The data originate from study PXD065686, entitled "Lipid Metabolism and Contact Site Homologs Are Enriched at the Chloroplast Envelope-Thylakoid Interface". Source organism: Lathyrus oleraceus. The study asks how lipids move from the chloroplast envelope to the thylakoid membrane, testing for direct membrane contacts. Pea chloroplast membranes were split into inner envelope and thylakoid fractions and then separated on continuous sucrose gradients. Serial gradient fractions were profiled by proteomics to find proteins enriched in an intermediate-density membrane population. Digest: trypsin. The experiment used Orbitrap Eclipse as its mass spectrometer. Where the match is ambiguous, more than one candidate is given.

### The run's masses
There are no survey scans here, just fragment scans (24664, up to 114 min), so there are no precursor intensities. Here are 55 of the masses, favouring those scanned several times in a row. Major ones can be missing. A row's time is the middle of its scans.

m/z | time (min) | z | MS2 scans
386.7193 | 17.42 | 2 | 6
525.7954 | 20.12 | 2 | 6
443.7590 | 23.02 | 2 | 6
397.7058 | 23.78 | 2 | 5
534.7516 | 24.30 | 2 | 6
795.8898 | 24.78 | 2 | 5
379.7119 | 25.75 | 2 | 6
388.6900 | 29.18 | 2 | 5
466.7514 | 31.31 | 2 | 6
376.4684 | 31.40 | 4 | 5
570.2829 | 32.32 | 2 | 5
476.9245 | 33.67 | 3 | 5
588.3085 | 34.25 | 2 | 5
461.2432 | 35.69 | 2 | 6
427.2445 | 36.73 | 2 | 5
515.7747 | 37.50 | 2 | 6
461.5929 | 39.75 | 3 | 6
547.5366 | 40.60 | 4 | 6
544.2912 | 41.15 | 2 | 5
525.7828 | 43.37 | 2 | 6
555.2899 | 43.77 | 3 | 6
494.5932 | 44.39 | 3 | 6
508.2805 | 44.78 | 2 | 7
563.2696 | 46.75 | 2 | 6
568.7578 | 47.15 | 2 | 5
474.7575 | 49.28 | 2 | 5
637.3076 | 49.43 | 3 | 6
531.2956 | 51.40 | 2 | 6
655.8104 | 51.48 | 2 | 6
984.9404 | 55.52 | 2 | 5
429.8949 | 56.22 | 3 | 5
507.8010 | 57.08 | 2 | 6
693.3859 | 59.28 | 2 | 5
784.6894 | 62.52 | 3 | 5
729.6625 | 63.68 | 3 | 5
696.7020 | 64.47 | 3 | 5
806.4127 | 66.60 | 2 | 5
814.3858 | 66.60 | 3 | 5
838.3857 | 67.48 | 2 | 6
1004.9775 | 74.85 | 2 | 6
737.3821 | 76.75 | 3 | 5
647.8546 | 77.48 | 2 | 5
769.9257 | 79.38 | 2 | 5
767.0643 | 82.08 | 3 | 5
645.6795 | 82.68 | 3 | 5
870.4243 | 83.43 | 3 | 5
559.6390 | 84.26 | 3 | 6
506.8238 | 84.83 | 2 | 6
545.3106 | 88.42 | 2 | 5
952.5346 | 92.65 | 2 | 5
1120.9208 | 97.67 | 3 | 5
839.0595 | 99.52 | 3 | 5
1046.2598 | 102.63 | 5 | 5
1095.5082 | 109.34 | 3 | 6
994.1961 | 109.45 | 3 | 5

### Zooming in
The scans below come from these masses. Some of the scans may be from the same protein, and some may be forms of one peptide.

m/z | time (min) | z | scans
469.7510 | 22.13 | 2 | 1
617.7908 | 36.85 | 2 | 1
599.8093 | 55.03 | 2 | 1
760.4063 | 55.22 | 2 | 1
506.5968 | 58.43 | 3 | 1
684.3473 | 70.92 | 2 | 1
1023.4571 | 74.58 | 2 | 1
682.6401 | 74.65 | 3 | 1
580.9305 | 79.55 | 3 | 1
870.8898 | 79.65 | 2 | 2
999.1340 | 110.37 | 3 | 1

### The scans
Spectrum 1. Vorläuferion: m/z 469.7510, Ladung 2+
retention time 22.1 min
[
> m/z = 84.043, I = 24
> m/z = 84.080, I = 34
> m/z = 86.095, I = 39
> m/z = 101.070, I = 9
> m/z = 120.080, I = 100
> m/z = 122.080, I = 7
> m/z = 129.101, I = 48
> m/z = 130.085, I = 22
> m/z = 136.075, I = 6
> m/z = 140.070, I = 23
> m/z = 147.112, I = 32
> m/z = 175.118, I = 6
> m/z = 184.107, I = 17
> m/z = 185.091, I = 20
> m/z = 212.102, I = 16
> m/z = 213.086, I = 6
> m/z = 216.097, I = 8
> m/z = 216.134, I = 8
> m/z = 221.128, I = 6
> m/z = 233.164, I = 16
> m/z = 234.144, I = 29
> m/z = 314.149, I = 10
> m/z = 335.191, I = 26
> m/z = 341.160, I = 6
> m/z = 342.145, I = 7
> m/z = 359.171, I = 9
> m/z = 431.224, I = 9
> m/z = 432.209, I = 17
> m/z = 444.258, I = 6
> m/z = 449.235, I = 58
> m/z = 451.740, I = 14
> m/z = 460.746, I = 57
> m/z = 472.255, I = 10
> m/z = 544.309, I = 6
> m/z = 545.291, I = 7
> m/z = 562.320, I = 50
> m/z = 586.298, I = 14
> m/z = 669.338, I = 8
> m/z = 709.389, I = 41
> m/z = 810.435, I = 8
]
Rank 1: QTFLNTSK (very high, 99%)
Peak labels: 84.043 [Imm-Q-NH3], 84.080 [Imm-K-NH3], 86.095 [Imm-L/I], 101.070 [a1], 120.080 [Imm-F], 129.101 [y1-H2O], 130.085 [y1-NH3], 147.112 [y1], 212.102 [b2-H2O], 213.086 [b2-NH3], 216.097 [int(NT)], 216.134 [y2-H2O], 234.144 [y2], 335.191 [y3], 359.171 [b3-H2O], 431.224 [y4-H2O], 432.209 [y4-NH3], 449.235 [y4], 460.746 [precursor-H2O++], 472.255 [b4-H2O], 544.309 [y5-H2O], 545.291 [y5-NH3], 562.320 [y5], 586.298 [b5-H2O], 709.389 [y6], 810.435 [y7]

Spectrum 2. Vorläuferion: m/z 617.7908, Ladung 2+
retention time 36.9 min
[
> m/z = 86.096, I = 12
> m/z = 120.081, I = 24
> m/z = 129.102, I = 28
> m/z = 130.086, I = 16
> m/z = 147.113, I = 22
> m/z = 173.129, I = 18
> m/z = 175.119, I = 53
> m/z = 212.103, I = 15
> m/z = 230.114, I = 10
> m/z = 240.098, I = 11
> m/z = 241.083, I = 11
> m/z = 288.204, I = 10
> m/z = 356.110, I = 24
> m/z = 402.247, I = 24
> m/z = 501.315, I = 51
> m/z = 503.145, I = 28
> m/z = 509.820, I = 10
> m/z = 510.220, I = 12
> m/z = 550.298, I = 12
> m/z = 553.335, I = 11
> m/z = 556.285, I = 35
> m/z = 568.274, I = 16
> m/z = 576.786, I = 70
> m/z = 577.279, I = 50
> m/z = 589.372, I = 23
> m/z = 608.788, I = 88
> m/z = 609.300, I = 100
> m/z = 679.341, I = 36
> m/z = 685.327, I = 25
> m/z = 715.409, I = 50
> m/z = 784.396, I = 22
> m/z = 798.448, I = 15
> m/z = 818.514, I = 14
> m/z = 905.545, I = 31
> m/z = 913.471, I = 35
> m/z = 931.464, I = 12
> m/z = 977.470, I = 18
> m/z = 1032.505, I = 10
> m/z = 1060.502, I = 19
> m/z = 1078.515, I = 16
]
Rank 1: QEDM(ox)VDVNLR (very high, 99%)
Peak labels: 86.096 [Imm-L/I], 175.119 [y1], 230.114 [a2], 240.098 [b2-H2O], 241.083 [b2-NH3], 288.204 [y2], 356.110 [b3-NH3], 402.247 [y3], 501.315 [y4], 503.145 [b4-NH3], 608.788 [precursor-H2O++], 715.409 [y6], 798.448 [y7-CH4SO], 913.471 [y8-CH4SO], 977.470 [y8]
Probable second peptide in the scan: RNLGDEVFER [z=2] - 550.298 [y4], 556.285 [b5], 679.341 [y5], 685.327 [b6], 784.396 [b7], 931.464 [b8], 1060.502 [b9], 1078.515 [y9]

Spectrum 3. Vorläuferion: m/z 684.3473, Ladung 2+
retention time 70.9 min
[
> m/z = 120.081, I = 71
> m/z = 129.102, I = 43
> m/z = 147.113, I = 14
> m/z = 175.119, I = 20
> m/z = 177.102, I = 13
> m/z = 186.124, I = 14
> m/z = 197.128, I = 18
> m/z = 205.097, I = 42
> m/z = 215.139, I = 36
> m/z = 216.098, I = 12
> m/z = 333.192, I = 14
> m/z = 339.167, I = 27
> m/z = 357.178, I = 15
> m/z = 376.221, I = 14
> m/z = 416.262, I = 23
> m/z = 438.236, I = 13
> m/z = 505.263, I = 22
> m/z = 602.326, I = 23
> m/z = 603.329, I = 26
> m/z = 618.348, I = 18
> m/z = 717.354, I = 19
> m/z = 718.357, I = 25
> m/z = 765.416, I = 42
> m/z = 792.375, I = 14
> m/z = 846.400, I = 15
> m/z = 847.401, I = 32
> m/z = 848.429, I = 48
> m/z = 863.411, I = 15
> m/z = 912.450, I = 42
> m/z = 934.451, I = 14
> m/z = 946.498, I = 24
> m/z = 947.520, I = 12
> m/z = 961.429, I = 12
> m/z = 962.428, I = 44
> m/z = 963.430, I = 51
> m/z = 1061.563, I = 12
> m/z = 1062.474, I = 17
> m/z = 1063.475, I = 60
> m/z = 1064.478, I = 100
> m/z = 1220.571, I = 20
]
Rank 1: ELNVM(ox)FIEASAK (very high, 99%)
Peak labels: 120.081 [Imm-F], 129.102 [y1-H2O], 147.113 [y1], 215.139 [a2], 339.167 [b3-H2O], 357.178 [b3], 376.221 [y4], 438.236 [b4-H2O], 505.263 [y5], 618.348 [y6], 765.416 [y7], 912.450 [y8], 947.520 [y9-CH4SO], 1061.563 [y10-CH4SO]

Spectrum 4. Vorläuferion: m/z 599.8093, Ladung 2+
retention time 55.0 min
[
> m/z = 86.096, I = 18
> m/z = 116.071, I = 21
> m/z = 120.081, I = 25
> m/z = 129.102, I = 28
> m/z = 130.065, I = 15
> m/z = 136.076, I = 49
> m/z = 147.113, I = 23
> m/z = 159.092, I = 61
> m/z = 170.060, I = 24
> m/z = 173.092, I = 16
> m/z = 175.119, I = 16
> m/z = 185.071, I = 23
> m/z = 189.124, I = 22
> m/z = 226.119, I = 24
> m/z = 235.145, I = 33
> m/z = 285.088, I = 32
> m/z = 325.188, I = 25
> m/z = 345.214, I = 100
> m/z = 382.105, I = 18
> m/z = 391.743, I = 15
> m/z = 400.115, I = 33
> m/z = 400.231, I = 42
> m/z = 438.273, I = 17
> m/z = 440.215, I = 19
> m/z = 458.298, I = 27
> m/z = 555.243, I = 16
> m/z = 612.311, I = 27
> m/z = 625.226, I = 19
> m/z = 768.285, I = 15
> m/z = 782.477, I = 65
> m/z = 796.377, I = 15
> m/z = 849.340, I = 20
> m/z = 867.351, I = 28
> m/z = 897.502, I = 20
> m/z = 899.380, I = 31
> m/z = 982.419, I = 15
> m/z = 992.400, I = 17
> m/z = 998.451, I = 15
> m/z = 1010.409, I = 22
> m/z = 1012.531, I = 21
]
Rank 1: WDDPQVIPTK (very high, 99%)
Peak labels: 86.096 [Imm-L/I], 129.102 [y1-H2O], 147.113 [y1], 159.092 [Imm-W], 325.188 [int(PQV)], 345.214 [y3], 391.743 [y7++], 438.273 [int(PQVI)], 440.215 [int(DPQV)], 458.298 [y4], 625.226 [b5-NH3], 782.477 [y7], 897.502 [y8], 1012.531 [y9]

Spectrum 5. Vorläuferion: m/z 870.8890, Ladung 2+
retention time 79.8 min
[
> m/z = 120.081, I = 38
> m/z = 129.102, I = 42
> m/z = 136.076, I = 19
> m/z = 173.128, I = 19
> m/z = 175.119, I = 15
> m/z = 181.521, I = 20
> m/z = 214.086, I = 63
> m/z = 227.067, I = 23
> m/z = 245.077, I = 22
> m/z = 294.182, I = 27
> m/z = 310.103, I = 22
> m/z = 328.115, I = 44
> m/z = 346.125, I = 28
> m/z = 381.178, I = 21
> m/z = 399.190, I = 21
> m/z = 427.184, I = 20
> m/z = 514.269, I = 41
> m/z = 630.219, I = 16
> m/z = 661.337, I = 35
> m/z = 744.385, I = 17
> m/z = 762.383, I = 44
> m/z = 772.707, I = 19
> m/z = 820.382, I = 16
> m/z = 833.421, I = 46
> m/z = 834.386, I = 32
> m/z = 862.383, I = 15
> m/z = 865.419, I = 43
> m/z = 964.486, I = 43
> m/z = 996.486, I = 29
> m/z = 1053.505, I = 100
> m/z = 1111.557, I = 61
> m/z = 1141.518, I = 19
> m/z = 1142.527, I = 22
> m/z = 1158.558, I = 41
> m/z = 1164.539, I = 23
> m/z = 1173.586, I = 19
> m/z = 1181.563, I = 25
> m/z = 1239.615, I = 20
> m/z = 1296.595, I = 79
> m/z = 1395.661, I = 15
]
Rank 1: EDTVDQGYATFGYFK (very high, 99%)
Peak labels: 120.081 [Imm-F], 129.102 [y1-H2O], 136.076 [Imm-Y], 227.067 [b2-H2O], 245.077 [b2], 294.182 [y2], 328.115 [b3-H2O], 346.125 [b3], 427.184 [b4-H2O], 514.269 [y4], 661.337 [y5], 762.383 [y6], 833.421 [y7], 862.383 [precursor-NH3++], 996.486 [y8], 1053.505 [y9], 1164.539 [y10-NH3], 1181.563 [y10], 1296.595 [y11], 1395.661 [y12]

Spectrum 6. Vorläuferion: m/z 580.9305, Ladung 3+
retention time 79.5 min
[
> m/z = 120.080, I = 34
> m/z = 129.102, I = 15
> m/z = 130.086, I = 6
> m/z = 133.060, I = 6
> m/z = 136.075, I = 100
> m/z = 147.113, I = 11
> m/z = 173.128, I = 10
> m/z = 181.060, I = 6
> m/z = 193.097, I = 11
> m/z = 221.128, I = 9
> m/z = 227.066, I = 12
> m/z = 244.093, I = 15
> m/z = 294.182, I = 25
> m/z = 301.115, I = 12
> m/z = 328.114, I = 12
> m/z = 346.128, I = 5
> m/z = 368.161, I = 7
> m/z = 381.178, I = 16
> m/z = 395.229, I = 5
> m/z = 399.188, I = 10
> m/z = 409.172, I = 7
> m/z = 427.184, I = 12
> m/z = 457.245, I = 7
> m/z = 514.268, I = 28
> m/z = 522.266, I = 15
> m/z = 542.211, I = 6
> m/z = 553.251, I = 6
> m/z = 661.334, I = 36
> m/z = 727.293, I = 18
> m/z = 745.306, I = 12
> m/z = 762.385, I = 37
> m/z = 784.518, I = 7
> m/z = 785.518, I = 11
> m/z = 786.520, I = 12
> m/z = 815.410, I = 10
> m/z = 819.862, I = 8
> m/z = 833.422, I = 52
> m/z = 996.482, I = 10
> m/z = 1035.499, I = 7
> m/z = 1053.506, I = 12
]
Same neutral mass as scan 5, in a different charge state and at about the same time. Shared peaks include that scan's b3, y2, y4, y5, y6, y7, y8 and y9.
Rank 1: EDTVDQGYATFGYFK (very high, 99%)
Peak labels: 120.080 [Imm-F], 129.102 [y1-H2O], 130.086 [y1-NH3], 136.075 [Imm-Y], 147.113 [y1], 227.066 [b2-H2O], 244.093 [int(DQ)], 294.182 [y2], 301.115 [int(DQG)], 328.114 [b3-H2O], 346.128 [b3], 368.161 [int(FGY)], 427.184 [b4-H2O], 457.245 [y3], 514.268 [y4], 542.211 [b5-H2O], 661.334 [y5], 727.293 [b7-H2O], 745.306 [b7], 762.385 [y6], 815.410 [y7-H2O], 833.422 [y7], 996.482 [y8], 1035.499 [y9-H2O], 1053.506 [y9]

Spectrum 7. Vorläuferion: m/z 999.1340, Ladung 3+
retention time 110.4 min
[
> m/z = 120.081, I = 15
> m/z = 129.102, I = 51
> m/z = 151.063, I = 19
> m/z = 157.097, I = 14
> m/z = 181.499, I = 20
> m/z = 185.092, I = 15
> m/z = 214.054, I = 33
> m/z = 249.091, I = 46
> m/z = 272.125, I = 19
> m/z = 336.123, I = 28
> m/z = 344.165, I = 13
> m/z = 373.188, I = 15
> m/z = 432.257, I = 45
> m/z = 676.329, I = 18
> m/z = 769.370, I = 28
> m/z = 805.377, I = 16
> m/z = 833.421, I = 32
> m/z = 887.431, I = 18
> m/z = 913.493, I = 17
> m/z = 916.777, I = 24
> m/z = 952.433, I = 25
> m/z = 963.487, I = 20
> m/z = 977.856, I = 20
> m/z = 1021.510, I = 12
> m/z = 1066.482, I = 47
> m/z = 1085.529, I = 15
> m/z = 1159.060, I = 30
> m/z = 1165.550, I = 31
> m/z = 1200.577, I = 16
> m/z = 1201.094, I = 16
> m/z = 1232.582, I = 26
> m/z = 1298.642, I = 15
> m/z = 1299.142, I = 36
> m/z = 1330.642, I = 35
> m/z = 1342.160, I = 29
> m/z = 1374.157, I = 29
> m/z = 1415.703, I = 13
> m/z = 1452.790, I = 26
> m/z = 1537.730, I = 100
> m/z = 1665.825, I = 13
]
Rank 1: TM(ox)SPVM(ox)FEDFIKPFQVNFEEDGSLR (very high, 99%)
Peak labels: 120.081 [Imm-F], 185.092 [b2-CH4SO], 249.091 [b2], 272.125 [b3-CH4SO], 336.123 [b3], 344.165 [int(PVM(ox))], 373.188 [int(PFQ)], 432.257 [y4], 676.329 [y6], 769.370 [y13++], 805.377 [y7], 833.421 [y14++], 887.431 [y22+++], 952.433 [y8], 963.487 [y16++], 1066.482 [y9], 1085.529 [y18++], 1159.060 [y19++], 1165.550 [y10], 1200.577 [y20-CH4SO++], 1232.582 [y20++], 1298.642 [y22-CH4SO++], 1299.142 [y22-CH4SO++ 13C], 1330.642 [y22++], 1342.160 [y23-CH4SO++], 1374.157 [y23++], 1537.730 [y13], 1665.825 [y14]

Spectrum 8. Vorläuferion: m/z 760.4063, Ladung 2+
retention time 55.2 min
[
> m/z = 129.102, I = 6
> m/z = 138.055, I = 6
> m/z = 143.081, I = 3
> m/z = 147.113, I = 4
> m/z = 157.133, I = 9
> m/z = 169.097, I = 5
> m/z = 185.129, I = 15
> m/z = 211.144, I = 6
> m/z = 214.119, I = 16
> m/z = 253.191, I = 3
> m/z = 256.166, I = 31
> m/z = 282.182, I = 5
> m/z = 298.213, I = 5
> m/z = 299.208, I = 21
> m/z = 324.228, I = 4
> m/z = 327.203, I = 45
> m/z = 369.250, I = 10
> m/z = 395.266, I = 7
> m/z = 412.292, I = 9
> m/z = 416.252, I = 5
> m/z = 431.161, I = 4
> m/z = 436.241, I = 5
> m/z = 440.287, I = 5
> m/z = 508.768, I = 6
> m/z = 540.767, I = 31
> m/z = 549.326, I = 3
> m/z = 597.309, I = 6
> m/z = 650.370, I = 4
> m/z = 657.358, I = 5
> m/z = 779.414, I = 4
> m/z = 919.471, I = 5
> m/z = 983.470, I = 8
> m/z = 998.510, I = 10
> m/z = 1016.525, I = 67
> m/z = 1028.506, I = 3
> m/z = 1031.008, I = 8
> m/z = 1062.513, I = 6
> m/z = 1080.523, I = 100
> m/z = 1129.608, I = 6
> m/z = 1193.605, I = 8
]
Rank 1: IAAALPGM(ox)ETLSTTK (very high, 99%)
Peak labels: 129.102 [y1-H2O], 143.081 [int(AA)], 147.113 [y1], 157.133 [a2], 185.129 [b2], 211.144 [int(LP)], 214.119 [int(AAA)], 256.166 [b3], 282.182 [int(ALP)], 299.208 [a4], 327.203 [b4], 412.292 [a5], 431.161 [int(PGM(ox)E)], 436.241 [y4], 440.287 [b5], 508.768 [y10-CH4SO++], 540.767 [y10++], 549.326 [y5], 597.309 [y11++], 650.370 [y6], 779.414 [y7], 919.471 [y9-CH4SO], 983.470 [y9], 1016.525 [y10-CH4SO], 1062.513 [y10-H2O], 1080.523 [y10], 1129.608 [y11-CH4SO], 1193.605 [y11]

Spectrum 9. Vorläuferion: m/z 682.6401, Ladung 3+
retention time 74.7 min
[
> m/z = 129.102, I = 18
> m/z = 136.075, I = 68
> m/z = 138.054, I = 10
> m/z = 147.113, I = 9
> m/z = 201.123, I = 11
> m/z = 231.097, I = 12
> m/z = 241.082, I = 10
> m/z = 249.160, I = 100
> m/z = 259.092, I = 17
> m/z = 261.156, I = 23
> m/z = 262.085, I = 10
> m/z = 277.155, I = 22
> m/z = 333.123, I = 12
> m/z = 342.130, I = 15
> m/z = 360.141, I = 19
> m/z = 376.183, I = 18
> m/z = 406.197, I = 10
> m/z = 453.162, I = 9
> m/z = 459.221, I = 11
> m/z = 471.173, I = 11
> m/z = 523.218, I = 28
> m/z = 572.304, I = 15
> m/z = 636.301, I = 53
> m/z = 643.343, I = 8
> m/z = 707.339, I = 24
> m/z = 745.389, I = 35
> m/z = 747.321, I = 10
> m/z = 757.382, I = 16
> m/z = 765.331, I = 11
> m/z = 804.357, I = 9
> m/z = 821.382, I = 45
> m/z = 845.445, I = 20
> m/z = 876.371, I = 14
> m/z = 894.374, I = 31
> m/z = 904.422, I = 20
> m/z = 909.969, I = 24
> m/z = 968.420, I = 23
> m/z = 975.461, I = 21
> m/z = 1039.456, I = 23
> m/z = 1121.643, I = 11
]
Rank 1: YIEETEELAM(ox)NALM(ox)DNK (very high, 99%)
Peak labels: 129.102 [y1-H2O], 136.075 [Imm-Y], 147.113 [y1], 231.097 [int(ET)], 241.082 [int(EE-H2O)], 249.160 [a2], 259.092 [int(EE)], 261.156 [y2], 262.085 [int(M(ox)N)], 277.155 [b2], 333.123 [int(AM(ox)N)], 342.130 [int(EET-H2O)], 360.141 [int(EET)], 376.183 [y3], 406.197 [b3], 459.221 [y4-CH4SO], 523.218 [y4], 572.304 [y5-CH4SO], 636.301 [y5], 643.343 [y6-CH4SO], 707.339 [y6], 747.321 [b6-H2O], 757.382 [y7-CH4SO], 765.331 [b6], 804.357 [y7-NH3], 821.382 [y7], 894.374 [b7], 904.422 [y8-CH4SO], 968.420 [y8], 975.461 [y9-CH4SO], 1039.456 [y9]

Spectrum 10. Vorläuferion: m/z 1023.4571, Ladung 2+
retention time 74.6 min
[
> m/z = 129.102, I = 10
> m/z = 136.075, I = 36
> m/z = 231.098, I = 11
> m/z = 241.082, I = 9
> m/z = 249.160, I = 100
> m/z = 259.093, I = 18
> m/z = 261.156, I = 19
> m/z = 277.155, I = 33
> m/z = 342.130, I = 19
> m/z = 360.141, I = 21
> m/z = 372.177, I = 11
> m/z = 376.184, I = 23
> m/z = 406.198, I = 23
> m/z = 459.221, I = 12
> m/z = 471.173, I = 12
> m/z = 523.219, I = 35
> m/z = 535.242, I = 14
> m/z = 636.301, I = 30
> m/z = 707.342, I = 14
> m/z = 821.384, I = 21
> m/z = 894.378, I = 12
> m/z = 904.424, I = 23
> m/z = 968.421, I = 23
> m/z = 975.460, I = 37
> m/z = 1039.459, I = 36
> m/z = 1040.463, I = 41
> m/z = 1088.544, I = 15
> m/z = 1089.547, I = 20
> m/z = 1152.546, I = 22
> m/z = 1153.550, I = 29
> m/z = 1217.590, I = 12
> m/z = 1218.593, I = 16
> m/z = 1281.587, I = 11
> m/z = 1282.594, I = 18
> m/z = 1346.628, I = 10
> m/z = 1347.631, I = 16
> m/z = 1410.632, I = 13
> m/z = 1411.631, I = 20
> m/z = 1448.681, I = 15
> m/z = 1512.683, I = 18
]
The same neutral mass as scan 9, in a different charge state and at about the same time. Recurring here: scan 9's y2, y3, y4, y5, y6, y7, y8 and y9.
Rank 1: YIEETEELAM(ox)NALM(ox)DNK (very high, 99%)
Peak labels: 129.102 [y1-H2O], 136.075 [Imm-Y], 231.098 [int(ET)], 241.082 [int(EE-H2O)], 249.160 [a2], 259.093 [int(EE)], 261.156 [y2], 277.155 [b2], 342.130 [int(EET-H2O)], 360.141 [int(EET)], 372.177 [int(IEE)], 376.184 [y3], 406.198 [b3], 459.221 [y4-CH4SO], 523.219 [y4], 535.242 [b4], 636.301 [y5], 707.342 [y6], 821.384 [y7], 894.378 [b7], 904.424 [y8-CH4SO], 968.421 [y8], 975.460 [y9-CH4SO], 1039.459 [y9], 1040.463 [y9 13C], 1088.544 [y10-CH4SO], 1089.547 [y10-CH4SO 13C], 1152.546 [y10], 1153.550 [y10 13C], 1217.590 [y11-CH4SO], 1218.593 [y11-CH4SO 13C], 1281.587 [y11], 1346.628 [y12-CH4SO], 1347.631 [y12-CH4SO 13C]

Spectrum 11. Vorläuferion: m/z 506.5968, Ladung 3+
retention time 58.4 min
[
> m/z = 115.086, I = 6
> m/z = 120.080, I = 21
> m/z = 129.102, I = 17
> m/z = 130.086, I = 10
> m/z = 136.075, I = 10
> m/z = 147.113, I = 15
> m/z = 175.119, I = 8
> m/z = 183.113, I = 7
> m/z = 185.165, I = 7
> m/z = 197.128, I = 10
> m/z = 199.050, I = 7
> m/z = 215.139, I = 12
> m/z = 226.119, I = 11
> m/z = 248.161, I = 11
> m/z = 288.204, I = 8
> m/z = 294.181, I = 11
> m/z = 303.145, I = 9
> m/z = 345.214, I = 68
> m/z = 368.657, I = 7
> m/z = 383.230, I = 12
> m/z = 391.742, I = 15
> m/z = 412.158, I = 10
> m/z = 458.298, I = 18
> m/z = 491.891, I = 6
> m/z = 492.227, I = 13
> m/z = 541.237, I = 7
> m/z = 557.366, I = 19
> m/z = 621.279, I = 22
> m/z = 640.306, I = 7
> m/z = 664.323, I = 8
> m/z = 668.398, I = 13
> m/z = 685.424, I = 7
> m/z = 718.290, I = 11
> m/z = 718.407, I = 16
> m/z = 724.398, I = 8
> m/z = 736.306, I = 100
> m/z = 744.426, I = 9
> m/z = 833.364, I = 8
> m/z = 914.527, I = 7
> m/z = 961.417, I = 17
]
Compared with scan 4, this peptide measures about 319.16 Da heavier. Shared peaks include scan 4's y1, y3, y4 and y7++.
Rank 1: YRWDDPQVIPTK (very high, 99%)
Peak labels: 129.102 [y1-H2O], 130.086 [y1-NH3], 136.075 [Imm-Y], 147.113 [y1], 226.119 [int(PQ)], 248.161 [y2], 303.145 [b2-NH3], 345.214 [y3], 368.657 [b5++], 383.230 [y7-NH3++], 391.742 [y7++], 458.298 [y4], 557.366 [y5], 621.279 [b4], 668.398 [y6-NH3], 685.424 [y6], 718.290 [b5-H2O], 736.306 [b5], 833.364 [b6], 961.417 [b7]

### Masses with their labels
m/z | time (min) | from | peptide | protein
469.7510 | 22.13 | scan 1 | QTFLNTSK | Ras- protein RABH1b (A0A9D5ATB4)
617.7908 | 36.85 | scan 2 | QEDM(ox)VDVNLR | Ras- protein RABH1b (A0A9D5ATB4)
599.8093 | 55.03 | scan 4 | WDDPQVIPTK | ATP-dependent zinc metalloprotease FTSH 12 (A0A9D4XHG0)
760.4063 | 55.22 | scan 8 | IAAALPGM(ox)ETLSTTK | Ras- protein RABH1b (A0A9D5ATB4)
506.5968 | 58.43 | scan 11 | YRWDDPQVIPTK | ATP-dependent zinc metalloprotease FTSH 12 (A0A9D4XHG0)
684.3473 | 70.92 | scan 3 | ELNVM(ox)FIEASAK | Ras- protein RABH1b (A0A9D5ATB4)
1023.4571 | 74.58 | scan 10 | YIEETEELAM(ox)NALM(ox)DNK | ATP-dependent zinc metalloprotease FTSH 12 (A0A9D4XHG0)
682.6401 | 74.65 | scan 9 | YIEETEELAM(ox)NALM(ox)DNK | ATP-dependent zinc metalloprotease FTSH 12 (A0A9D4XHG0)
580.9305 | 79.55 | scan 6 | EDTVDQGYATFGYFK | ATP-dependent zinc metalloprotease FTSH 12 (A0A9D4XHG0)
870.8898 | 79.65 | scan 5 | EDTVDQGYATFGYFK | ATP-dependent zinc metalloprotease FTSH 12 (A0A9D4XHG0)
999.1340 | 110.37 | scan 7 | TM(ox)SPVM(ox)FEDFIKPFQVNFEEDGSLR | ATP-dependent zinc metalloprotease FTSH 12 (A0A9D4XHG0)

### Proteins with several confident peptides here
- Scans 1, 2, 3 and 8: 4 peptides of Ras- protein RABH1b (KIW84_042379, A0A9D5ATB4). These scans cover residues 95-102, 143-154 and 166-190 of its 206 residues.
- Scans 4, 5, 6, 7, 9, 10 and 11: 5 peptides of ATP-dependent zinc metalloprotease FTSH 12 (KIW84_044279, A0A9D4XHG0). These scans cover residues 789-803, 876-887, 903-919 and 946-970 of its 990 residues.